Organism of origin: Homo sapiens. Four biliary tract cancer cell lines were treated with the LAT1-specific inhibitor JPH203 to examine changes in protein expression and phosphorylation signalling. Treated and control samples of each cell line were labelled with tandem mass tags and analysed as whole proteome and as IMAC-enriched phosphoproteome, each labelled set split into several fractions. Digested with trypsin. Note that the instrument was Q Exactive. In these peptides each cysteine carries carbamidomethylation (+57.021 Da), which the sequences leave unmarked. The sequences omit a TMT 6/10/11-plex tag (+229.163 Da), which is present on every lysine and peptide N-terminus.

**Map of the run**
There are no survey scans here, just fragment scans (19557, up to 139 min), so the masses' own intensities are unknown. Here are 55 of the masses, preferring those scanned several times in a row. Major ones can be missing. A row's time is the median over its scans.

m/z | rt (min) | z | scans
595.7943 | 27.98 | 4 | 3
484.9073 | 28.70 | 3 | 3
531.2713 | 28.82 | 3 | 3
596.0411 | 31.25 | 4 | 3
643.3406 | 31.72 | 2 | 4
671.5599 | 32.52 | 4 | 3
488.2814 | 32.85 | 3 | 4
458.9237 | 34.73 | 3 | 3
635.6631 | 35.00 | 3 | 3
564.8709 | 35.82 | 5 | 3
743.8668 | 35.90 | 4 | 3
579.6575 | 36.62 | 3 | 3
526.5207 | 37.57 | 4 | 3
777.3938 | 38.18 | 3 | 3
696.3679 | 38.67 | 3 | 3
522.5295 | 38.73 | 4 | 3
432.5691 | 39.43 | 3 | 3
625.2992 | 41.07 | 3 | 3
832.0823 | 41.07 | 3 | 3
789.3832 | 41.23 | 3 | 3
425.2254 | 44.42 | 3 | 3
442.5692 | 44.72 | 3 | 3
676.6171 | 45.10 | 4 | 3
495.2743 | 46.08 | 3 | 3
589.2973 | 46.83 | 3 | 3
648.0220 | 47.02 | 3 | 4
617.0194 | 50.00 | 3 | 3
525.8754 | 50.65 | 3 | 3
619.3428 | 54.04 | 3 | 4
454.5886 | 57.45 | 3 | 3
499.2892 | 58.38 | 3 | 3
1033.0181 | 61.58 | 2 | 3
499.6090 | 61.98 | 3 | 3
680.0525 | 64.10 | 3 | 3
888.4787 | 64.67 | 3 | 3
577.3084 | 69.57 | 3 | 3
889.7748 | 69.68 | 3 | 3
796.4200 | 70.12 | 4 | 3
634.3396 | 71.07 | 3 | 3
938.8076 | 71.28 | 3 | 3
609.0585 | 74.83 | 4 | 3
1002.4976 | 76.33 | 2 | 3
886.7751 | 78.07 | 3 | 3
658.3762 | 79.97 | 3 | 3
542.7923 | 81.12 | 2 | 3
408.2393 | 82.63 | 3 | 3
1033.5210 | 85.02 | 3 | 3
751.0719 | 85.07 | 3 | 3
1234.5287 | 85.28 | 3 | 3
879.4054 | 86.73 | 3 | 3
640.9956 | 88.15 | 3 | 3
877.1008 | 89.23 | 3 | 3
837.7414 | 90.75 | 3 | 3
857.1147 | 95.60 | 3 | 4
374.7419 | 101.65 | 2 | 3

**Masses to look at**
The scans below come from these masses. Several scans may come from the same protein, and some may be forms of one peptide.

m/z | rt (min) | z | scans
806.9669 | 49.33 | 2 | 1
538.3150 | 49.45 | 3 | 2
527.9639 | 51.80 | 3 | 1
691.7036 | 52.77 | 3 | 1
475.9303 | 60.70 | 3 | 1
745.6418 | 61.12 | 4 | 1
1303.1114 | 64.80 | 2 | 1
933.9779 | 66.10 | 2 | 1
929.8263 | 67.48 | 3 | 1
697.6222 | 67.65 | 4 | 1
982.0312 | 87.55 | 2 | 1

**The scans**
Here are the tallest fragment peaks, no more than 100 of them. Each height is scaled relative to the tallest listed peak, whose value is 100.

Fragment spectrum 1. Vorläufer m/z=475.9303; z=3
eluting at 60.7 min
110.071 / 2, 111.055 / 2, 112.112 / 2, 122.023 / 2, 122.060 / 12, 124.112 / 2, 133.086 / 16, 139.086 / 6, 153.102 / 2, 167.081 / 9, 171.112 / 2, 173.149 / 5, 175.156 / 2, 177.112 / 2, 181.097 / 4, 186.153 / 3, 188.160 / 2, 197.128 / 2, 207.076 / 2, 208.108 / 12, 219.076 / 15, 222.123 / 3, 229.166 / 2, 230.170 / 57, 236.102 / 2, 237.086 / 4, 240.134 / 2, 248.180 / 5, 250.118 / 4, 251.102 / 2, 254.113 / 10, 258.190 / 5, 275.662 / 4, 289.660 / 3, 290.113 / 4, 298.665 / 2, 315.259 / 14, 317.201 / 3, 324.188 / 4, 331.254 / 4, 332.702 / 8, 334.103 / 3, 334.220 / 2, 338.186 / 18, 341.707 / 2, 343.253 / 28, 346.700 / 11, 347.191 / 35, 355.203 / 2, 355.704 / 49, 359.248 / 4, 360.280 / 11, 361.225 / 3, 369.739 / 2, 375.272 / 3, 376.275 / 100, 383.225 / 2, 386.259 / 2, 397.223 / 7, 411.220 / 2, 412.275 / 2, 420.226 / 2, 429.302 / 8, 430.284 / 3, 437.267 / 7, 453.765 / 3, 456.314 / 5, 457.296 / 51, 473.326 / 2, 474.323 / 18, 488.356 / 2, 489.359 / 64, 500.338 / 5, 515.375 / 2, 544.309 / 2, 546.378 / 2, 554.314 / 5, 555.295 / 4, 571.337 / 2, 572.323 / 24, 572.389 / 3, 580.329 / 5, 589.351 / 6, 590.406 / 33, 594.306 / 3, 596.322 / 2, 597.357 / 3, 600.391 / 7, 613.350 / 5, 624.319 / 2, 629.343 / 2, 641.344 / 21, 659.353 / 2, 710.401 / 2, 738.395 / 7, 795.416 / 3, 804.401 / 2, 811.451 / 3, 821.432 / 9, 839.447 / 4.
Likeliest peptide: LNDS(ph)PTLK
Posterior probability: 98%
Annotation:
- intact tag, 230.170
- a1, 315.259
- b1, 343.253
- y1-NH3, 359.248
- y1, 376.275
- a2, 429.302
- b2, 457.296
- y2, 489.359
- b3-H2O, 554.314
- b3-NH3, 555.295
- b3, 572.323
- y3, 590.406
- b4-H3PO4, 641.344
- b5-H3PO4, 738.395
- b6-H3PO4, 839.447

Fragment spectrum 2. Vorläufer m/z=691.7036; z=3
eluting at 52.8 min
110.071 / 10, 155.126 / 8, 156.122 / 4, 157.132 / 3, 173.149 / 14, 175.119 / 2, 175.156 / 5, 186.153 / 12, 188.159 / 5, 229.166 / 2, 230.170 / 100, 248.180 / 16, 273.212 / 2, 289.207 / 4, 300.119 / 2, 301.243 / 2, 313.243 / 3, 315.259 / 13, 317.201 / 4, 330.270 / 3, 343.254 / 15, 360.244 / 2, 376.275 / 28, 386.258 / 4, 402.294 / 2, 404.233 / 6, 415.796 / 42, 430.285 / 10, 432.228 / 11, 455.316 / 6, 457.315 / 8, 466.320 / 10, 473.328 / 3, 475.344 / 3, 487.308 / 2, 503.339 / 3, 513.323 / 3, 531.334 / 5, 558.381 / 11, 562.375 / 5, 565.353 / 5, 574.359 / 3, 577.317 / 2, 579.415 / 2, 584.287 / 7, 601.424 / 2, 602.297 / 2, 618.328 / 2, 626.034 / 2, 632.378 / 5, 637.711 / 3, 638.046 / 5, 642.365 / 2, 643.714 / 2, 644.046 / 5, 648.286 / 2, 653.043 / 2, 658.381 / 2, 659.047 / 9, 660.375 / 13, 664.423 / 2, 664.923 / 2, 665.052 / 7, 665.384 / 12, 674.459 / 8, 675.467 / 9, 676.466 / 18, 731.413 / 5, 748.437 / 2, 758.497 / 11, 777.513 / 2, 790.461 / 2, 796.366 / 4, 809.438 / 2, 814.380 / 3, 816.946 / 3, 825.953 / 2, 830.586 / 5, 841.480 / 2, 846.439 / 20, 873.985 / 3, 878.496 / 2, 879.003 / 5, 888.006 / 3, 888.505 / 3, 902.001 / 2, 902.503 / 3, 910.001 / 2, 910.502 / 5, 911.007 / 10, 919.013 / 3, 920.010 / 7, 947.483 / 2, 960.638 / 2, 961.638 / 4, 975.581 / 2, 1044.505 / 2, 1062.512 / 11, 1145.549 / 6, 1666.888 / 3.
Likeliest peptide: LSTEADTDT(ph)PKK
Posterior probability: 90%
Annotation:
- intact tag, 230.170
- a1, 315.259
- b1, 343.254
- y1, 376.275
- a2, 402.294
- y3²⁺, 415.796
- b2, 430.285
- y4-H3PO4²⁺, 457.315
- a3, 503.339
- b3-H2O, 513.323
- b3, 531.334
- y6-H3PO4²⁺, 565.353
- a4, 632.378
- b4-H2O, 642.365
- y8-H3PO4²⁺, 658.381
- precursor-H3PO4³⁺, 659.047
- b4, 660.375
- b5, 731.413
- y11-H3PO4²⁺, 816.946
- y3, 830.586
- b6, 846.439
- b7, 947.483
- b8-H2O, 1044.505
- b8, 1062.512
- b9-H3PO4, 1145.549

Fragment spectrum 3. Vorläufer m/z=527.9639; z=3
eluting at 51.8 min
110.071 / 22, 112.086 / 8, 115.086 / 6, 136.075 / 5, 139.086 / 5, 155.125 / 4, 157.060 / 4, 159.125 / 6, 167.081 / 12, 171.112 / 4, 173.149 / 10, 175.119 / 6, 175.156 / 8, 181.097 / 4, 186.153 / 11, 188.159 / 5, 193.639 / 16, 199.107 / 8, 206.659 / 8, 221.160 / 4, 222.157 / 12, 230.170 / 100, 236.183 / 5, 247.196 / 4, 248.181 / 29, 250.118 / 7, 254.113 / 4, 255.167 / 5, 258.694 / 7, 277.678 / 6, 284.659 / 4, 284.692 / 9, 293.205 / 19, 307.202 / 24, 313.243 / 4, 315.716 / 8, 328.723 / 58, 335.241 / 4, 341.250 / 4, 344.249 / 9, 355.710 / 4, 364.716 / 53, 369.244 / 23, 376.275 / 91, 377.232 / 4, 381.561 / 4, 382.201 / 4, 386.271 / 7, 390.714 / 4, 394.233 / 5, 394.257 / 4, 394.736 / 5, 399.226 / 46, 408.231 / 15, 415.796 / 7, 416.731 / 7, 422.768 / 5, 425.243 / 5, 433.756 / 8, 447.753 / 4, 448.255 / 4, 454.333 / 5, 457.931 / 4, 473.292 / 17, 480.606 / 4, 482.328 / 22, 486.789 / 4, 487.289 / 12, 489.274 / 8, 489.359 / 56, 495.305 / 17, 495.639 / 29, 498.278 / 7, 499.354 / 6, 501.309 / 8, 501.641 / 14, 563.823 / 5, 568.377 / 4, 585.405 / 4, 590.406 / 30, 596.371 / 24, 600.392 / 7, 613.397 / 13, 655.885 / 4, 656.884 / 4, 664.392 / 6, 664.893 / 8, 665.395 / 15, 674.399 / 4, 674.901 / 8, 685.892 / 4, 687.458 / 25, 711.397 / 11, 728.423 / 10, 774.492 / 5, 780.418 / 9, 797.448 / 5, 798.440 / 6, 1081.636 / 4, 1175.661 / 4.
Compared with scan 1, this peptide measures about 156.10 Da heavier. Shared peaks include scan 1's y1, y2 and y3. Moved by the same mass: that scan's b1 to 499.354 (b2 here), b2 to 613.397 (b3 here), b3 to 728.423 (b4 here).
Likeliest peptide: RLNDS(ph)PTLK
Posterior probability: 99%
Annotation:
- imm. R-NH3, 112.086
- b1²⁺, 193.639
- intact tag, 230.170
- b3²⁺, 307.202
- b4-H2O²⁺, 355.710
- b4²⁺, 364.716
- y1, 376.275
- b1, 386.271
- b5-H3PO4²⁺, 399.226
- b6-H3PO4²⁺, 447.753
- b2-NH3, 482.328
- y2, 489.359
- precursor-H3PO4³⁺, 495.305
- precursor-H3PO4³⁺ M+1, 495.639
- b7-H3PO4²⁺, 498.278
- b2, 499.354
- a3, 585.405
- y3, 590.406
- b3-NH3, 596.371
- b3, 613.397
- y4, 687.458
- b4-NH3, 711.397
- b4, 728.423
- b5-H3PO4, 797.448

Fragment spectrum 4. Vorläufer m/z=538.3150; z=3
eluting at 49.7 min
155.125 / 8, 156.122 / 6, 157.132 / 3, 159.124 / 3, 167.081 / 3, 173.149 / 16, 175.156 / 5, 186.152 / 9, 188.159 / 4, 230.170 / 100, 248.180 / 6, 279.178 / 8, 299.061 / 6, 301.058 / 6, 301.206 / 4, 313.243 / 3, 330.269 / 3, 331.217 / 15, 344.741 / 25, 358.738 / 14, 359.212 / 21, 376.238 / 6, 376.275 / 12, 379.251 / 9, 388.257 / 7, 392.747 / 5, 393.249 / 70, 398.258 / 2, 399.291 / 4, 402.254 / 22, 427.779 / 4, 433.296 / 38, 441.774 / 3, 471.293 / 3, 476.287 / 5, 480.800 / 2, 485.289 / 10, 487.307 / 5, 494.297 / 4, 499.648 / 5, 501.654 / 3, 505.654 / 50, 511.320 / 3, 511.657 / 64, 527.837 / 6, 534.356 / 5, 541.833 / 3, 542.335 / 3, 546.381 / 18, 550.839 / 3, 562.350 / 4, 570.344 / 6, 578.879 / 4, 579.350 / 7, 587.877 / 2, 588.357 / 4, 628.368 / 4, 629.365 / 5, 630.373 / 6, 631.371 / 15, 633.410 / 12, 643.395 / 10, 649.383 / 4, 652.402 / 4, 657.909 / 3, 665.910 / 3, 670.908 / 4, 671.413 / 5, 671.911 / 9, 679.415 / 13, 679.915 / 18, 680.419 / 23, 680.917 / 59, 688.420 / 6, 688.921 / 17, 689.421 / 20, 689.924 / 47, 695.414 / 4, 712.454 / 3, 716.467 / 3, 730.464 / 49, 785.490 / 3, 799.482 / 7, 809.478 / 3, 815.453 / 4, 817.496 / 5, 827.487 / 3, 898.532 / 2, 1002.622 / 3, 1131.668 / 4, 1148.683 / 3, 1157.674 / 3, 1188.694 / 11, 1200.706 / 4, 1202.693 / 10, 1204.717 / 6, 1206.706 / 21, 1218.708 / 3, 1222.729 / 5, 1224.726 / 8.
Likeliest peptide: EKS(ph)PSLGK
Posterior probability: 99%
Annotation:
- intact tag, 230.170
- a1, 331.217
- b2²⁺, 358.738
- b1, 359.212
- y1, 376.275
- b3-H3PO4²⁺, 393.249
- y2, 433.296
- b4-H3PO4²⁺, 441.774
- b5-H3PO4²⁺, 485.289
- precursor-H3PO4³⁺, 505.654
- b6-H3PO4²⁺, 541.833
- b6-H3PO4²⁺ M+1, 542.335
- y3, 546.381
- b7-H3PO4²⁺, 570.344
- y7-H3PO4²⁺, 578.879
- y4, 633.410
- y5-H2O, 712.454
- b2, 716.467
- y5, 730.464
- b3-H3PO4, 785.490
- y6-H3PO4, 799.482

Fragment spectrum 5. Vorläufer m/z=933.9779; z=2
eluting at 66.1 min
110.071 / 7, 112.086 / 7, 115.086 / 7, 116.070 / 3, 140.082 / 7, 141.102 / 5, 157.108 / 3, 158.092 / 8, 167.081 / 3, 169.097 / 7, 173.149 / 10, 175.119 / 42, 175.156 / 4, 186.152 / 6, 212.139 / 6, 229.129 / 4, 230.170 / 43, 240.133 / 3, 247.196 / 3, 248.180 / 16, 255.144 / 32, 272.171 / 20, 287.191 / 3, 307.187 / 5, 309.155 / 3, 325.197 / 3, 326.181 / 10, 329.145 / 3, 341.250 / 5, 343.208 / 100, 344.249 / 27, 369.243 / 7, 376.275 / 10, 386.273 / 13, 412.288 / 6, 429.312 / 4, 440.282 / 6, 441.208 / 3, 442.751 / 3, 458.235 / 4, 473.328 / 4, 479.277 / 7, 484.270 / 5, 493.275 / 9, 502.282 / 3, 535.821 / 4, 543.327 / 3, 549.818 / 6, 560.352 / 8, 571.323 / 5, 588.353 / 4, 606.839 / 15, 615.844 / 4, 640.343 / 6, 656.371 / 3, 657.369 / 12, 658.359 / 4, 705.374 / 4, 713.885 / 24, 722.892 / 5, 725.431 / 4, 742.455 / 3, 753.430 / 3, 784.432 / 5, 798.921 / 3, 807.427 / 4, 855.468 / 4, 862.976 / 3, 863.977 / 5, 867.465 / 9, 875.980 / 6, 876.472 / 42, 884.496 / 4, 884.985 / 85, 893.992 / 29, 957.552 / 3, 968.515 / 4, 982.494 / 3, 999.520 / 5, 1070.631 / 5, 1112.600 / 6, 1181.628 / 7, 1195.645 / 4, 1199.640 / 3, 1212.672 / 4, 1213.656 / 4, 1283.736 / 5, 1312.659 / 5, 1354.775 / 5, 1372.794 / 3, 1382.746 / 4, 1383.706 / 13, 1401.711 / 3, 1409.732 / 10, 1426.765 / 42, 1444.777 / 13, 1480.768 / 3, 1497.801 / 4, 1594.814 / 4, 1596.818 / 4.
Likeliest peptide: RAMS(ph)LNTLNVDAPR
Posterior probability: 99%
Annotation:
- imm. R-NH3, 112.086
- internal AP-CO, 141.102
- y1-H2O, 157.108
- y1-NH3, 158.092
- internal AP, 169.097
- y1, 175.119
- intact tag, 230.170
- y2-NH3, 255.144
- y2, 272.171
- y3-H2O, 325.197
- y3-NH3, 326.181
- internal NVD, 329.145
- y3, 343.208
- b1, 386.273
- a2, 429.312
- b2-NH3, 440.282
- y4-NH3, 441.208
- y4, 458.235
- b7-H3PO4²⁺, 493.275
- b8-H3PO4²⁺, 549.818
- a3, 560.352
- b3-NH3, 571.323
- b3, 588.353
- b9-H3PO4²⁺, 606.839
- b10-H3PO4²⁺, 656.371
- b4-H3PO4, 657.369
- b10²⁺, 705.374
- b11-H3PO4²⁺, 713.885
- y7, 784.432
- y8-H2O, 867.465
- b6-H3PO4, 884.496
- precursor-H3PO4²⁺, 884.985
- b6, 982.494
- y9, 999.520
- y10, 1112.600
- y11-H3PO4, 1181.628
- b9-H3PO4, 1212.672
- y12-H3PO4, 1312.659
- y13-H3PO4, 1383.706
- b10, 1409.732
- b11-H3PO4, 1426.765
- b12-H3PO4, 1497.801

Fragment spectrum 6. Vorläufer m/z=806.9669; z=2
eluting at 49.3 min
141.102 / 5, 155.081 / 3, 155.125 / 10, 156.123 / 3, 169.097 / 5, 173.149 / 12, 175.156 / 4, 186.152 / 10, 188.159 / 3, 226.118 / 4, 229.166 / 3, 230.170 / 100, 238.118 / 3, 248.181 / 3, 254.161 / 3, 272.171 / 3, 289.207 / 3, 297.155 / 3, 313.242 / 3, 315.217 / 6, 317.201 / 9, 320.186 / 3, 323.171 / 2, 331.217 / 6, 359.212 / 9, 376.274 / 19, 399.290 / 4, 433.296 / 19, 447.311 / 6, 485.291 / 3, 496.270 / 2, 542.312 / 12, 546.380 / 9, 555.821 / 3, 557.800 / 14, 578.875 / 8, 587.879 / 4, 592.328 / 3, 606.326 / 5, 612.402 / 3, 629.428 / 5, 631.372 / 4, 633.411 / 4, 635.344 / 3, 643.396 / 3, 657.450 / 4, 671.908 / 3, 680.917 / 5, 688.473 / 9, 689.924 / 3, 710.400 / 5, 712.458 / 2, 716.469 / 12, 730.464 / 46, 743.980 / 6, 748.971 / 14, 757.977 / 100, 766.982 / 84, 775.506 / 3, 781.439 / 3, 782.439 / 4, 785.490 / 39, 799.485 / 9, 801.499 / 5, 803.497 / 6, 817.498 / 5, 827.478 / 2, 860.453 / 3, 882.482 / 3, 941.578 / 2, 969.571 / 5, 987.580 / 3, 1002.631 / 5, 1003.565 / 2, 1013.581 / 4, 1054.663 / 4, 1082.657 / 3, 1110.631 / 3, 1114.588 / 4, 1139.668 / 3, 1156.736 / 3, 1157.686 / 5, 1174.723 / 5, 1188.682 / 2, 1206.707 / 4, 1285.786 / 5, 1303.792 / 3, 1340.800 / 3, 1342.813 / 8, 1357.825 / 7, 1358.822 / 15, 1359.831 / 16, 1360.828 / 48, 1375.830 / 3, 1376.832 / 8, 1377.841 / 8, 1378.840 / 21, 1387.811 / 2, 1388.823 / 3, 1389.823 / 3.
The same neutral mass as scan 4, at another charge and at about the same time. Shared peaks include scan 4's b1, b2, y1, y2, y3, y4 and y5.
Likeliest peptide: EKS(ph)PSLGK
Posterior probability: 99%
Annotation:
- intact tag, 230.170
- a1, 331.217
- b1, 359.212
- y1, 376.274
- y2, 433.296
- b5-H3PO4²⁺, 485.291
- y3, 546.380
- y7-H3PO4²⁺, 578.875
- y4, 633.411
- a2, 688.473
- y5-H2O, 712.458
- b2, 716.469
- y5, 730.464
- precursor-H3PO4²⁺, 757.977
- b3-H3PO4, 785.490
- y6-H3PO4, 799.485
- b5-H3PO4, 969.571
- b6-H3PO4, 1082.657
- y7-H3PO4, 1156.736

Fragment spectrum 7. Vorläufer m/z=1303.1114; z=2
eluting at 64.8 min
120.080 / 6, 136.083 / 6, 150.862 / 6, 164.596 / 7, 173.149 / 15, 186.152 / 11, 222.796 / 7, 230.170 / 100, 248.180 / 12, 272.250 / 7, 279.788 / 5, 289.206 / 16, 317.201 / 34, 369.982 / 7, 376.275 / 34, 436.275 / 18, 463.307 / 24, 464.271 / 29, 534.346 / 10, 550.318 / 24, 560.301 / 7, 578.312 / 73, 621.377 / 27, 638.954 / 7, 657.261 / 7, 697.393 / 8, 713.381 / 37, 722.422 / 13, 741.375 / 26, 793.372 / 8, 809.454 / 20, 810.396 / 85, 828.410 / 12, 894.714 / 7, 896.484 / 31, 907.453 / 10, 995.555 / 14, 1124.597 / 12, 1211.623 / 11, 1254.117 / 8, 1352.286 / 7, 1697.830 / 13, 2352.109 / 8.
Likeliest peptide: SFNYS(ph)PNSSTSEVSSTSASK
Posterior probability: 65%
Alternative assignments: SFNYSPNS(ph)STSEVSSTSASK (20%); SFNYSPNSS(ph)TSEVSSTSASK (10%); SFNYSPNSST(ph)SEVSSTSASK (5%)
These differ only in where the modification sits.
Annotation under the best match:
- imm. F, 120.080
- intact tag, 230.170
- a1, 289.206
- b1, 317.201
- y1, 376.275
- a2, 436.275
- y2, 463.307
- b2, 464.271
- y3, 534.346
- a3, 550.318
- b3-H2O, 560.301
- b3, 578.312
- y4, 621.377
- a4, 713.381
- y5, 722.422
- b4, 741.375
- y6, 809.454
- b5-H3PO4, 810.396
- y7, 896.484
- b6-H3PO4, 907.453
- y8, 995.555
- y9, 1124.597
- y10, 1211.623
- precursor-H3PO4²⁺, 1254.117
- y15, 1697.830

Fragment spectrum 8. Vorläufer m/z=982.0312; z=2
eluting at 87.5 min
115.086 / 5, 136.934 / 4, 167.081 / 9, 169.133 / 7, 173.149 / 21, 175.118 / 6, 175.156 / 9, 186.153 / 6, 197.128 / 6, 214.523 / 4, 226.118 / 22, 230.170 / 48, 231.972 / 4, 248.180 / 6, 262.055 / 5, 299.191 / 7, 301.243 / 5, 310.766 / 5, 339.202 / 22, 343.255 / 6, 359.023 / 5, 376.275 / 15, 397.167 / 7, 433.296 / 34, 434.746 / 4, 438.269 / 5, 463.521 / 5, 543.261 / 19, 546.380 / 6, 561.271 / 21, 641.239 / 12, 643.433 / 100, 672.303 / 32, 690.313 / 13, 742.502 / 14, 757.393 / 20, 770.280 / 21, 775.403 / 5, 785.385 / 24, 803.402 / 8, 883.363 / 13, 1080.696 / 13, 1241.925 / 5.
Likeliest peptide: S(ph)EDEIPQLVPIGK
Posterior probability: 99%
Annotation:
- internal VP-CO, 169.133
- internal VP, 197.128
- internal PQ, 226.118
- intact tag, 230.170
- internal IPQ, 339.202
- y1, 376.275
- b1, 397.167
- y2, 433.296
- internal PQLV, 438.269
- b3-H3PO4, 543.261
- y3, 546.380
- b3, 641.239
- y4, 643.433
- b4-H3PO4, 672.303
- y5, 742.502
- b4, 770.280
- b5-H3PO4, 785.385
- b5, 883.363
- y8, 1080.696

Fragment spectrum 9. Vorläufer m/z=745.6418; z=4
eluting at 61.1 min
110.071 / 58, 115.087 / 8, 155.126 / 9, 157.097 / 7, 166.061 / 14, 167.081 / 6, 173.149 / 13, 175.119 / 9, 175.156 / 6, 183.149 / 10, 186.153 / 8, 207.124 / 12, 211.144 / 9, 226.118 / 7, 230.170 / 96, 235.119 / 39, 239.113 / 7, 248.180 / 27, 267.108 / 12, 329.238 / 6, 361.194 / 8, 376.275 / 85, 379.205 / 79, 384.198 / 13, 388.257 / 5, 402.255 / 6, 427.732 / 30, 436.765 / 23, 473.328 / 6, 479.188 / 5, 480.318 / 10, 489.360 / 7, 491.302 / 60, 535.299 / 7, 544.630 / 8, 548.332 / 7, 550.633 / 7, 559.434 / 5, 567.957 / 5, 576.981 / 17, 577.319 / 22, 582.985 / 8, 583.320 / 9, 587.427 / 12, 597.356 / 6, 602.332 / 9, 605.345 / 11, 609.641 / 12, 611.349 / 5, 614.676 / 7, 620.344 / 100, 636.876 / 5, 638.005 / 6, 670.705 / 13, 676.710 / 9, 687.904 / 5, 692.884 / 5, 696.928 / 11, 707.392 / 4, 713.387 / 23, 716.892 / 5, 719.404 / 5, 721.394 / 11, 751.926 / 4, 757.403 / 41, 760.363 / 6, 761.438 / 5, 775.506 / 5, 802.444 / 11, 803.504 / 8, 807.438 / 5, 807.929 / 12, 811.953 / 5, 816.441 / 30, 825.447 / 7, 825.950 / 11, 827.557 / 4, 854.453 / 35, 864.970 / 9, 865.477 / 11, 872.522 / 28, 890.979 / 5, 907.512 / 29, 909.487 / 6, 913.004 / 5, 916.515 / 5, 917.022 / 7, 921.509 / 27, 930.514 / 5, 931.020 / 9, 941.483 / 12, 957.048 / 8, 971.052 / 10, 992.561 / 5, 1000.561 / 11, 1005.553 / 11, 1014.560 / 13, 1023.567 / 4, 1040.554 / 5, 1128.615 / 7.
Likeliest peptide: KSESPFRETEPLVS(ph)PHQ(deam)DK
Posterior probability: 65%
Alternative assignments: KSES(ph)PFRETEPLVSPHQDK at M+1 (5%)
Annotation under the best match:
- imm. H, 110.071
- internal PL-CO, 183.149
- internal PH-CO, 207.124
- internal PL, 211.144
- intact tag, 230.170
- internal PH, 235.119
- internal HQ(deam)-CO, 239.113
- internal HQ(deam), 267.108
- y1, 376.275
- y4²⁺, 379.205
- b3²⁺, 402.255
- y5²⁺, 427.732
- b4-H2O²⁺, 436.765
- internal PHQ(deam)D, 479.188
- y2, 491.302
- b10³⁺, 550.633
- a1, 559.434
- b11³⁺, 582.985
- b11³⁺ M+1, 583.320
- b1, 587.427
- y3-H2O, 602.332
- y3, 620.344
- b7-H2O²⁺, 636.876
- b9-H2O²⁺, 751.926
- y4, 757.403
- internal PFRETE, 760.363
- a3, 775.506
- b3, 803.504
- b10-H2O²⁺, 816.441
- b10²⁺, 825.447
- b10²⁺ M+1, 825.950
- y5, 854.453
- b11-H2O²⁺, 864.970
- b11-H2O²⁺ M+1, 865.477
- b4-H2O, 872.522
- b12-H2O²⁺, 921.509
- b12²⁺, 930.514
- b12²⁺ M+1, 931.020
- b13-H2O²⁺, 971.052
- b14-H3PO4²⁺, 1014.560

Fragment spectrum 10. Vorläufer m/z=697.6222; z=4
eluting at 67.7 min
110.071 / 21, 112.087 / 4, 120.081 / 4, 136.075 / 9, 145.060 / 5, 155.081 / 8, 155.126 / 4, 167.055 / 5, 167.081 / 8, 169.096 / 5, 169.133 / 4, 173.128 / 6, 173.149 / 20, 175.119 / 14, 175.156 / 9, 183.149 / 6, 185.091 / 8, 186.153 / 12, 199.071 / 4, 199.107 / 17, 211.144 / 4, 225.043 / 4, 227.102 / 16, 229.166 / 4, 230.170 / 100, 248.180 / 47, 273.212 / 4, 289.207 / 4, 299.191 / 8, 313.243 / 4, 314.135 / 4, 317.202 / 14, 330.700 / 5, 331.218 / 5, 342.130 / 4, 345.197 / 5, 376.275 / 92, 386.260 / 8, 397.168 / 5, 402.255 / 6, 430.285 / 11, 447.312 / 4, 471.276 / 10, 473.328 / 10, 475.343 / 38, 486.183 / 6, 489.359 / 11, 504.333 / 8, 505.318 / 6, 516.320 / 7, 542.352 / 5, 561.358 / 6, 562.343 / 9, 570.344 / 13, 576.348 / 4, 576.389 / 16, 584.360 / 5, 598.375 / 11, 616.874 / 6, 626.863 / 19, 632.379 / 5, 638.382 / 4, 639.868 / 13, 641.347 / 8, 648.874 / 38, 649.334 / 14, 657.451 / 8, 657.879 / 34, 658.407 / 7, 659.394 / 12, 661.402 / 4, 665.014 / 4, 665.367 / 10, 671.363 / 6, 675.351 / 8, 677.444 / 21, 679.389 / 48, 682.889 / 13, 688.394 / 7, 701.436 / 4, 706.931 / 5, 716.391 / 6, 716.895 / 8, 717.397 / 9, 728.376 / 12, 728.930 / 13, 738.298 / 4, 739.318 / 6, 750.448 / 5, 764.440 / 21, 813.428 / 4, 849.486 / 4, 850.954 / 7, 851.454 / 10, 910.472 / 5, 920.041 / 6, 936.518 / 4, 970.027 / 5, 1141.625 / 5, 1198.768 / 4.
Likeliest peptide: TAS(ph)VLSKDDVAPESGDTTVK
Posterior probability: 55%
Alternative assignments: TASVLS(ph)KDDVAPESGDTTVK (45%)
These differ only in where the modification sits.
Annotation under the best match:
- intact tag, 230.170
- internal PES, 314.135
- b1, 331.218
- y1, 376.275
- b2, 402.255
- b3-H3PO4, 471.276
- y2, 475.343
- internal PESGD, 486.183
- b4-H3PO4, 570.344
- y3, 576.389
- internal VLSK, 657.451
- internal SKDD, 675.351
- y4, 677.444
- b9-H3PO4²⁺, 679.389
- b9²⁺, 728.376
- b10-H3PO4²⁺, 728.930
- b11-H3PO4²⁺, 764.440
- b11²⁺, 813.428
- y6, 849.486
- y7, 936.518

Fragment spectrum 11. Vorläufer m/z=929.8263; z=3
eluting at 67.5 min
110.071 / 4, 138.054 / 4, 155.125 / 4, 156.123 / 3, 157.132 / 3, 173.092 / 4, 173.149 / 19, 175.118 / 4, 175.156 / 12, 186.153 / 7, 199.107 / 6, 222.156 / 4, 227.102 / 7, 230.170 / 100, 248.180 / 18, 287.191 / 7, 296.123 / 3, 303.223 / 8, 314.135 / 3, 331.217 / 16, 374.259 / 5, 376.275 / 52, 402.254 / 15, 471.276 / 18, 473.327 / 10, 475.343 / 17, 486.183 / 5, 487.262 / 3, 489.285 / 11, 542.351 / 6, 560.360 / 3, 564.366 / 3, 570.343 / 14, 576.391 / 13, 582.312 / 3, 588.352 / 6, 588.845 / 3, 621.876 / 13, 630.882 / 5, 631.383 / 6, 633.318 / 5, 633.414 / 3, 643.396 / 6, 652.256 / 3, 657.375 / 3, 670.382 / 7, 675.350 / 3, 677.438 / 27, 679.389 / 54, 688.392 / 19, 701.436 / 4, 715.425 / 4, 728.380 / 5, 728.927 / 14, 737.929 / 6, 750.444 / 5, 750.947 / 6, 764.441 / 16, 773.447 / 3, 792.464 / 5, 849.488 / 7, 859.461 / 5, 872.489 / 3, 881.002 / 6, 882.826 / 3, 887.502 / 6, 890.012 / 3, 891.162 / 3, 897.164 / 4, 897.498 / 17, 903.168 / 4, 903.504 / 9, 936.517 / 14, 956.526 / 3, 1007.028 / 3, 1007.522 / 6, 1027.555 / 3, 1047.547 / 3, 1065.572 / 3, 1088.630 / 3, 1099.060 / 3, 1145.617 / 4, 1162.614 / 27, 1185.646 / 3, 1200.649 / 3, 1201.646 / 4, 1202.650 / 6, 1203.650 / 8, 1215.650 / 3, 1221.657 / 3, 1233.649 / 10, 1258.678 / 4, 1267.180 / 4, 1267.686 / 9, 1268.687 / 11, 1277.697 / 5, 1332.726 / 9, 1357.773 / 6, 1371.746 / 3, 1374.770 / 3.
Likeliest peptide: TASVLS(ph)KDDVAPESGDTTVK
Posterior probability: 99%
Annotation:
- internal PE-CO, 199.107
- internal PE, 227.102
- intact tag, 230.170
- internal PES-H2O, 296.123
- a1, 303.223
- internal PES, 314.135
- b1, 331.217
- a2, 374.259
- y1, 376.275
- b2, 402.254
- b3-H2O, 471.276
- y2, 475.343
- internal PESGD, 486.183
- b3, 489.285
- a4, 560.360
- b7-H3PO4²⁺, 564.366
- b4-H2O, 570.343
- y3, 576.391
- b4, 588.352
- b8-H3PO4²⁺, 621.876
- y4, 677.438
- b9-H3PO4²⁺, 679.389
- b5, 701.436
- b9²⁺, 728.380
- b10-H3PO4²⁺, 728.927
- b11-H3PO4²⁺, 764.441
- y5, 792.464
- y6, 849.488
- precursor-H3PO4³⁺, 897.164
- y7, 936.517
- b16-H3PO4²⁺, 1007.028
- b16-H3PO4²⁺ M+1, 1007.522
- y8-H2O, 1047.547
- y9, 1162.614
- y10, 1233.649
- y11, 1332.726
- b9-H3PO4, 1357.773

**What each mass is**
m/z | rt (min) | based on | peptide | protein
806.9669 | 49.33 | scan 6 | EKS(ph)PSLGK | RSL1D1
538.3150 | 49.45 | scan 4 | EKS(ph)PSLGK | RSL1D1
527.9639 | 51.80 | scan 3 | RLNDS(ph)PTLK | SETD2
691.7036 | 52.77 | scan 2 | LSTEADTDT(ph)PKK | SETD2
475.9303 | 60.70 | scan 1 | LNDS(ph)PTLK | SETD2
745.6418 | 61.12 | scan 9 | KSESPFRETEPLVS(ph)PHQ(deam)DK (uncertain) | SETD2, if the peptide is right
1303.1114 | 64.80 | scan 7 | SFNYS(ph)PNSSTSEVSSTSASK (site uncertain) | RPRD2
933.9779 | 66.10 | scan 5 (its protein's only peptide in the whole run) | RAMS(ph)LNTLNVDAPR | KLC3 (rests on one peptide)
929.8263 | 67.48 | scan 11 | TASVLS(ph)KDDVAPESGDTTVK | RSL1D1
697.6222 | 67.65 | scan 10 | TAS(ph)VLSKDDVAPESGDTTVK (site uncertain) | RSL1D1
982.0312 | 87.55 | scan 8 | S(ph)EDEIPQLVPIGK | RSL1D1

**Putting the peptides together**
- Scans 1, 2 and 3: 3 peptides of Histone-lysine N-methyltransferase SETD2 (SETD2, Q9BYW2). These scans cover residues 620-628 and 1864-1875 of its 2564 residues. Scan 9 may belong here too.
- Scans 4, 6, 8, 10 and 11: 3 peptides of Ribosomal L1 domain-containing protein 1 (RSL1D1, O76021). These scans cover residues 312-331, 361-373 and 441-448 of its 490 residues.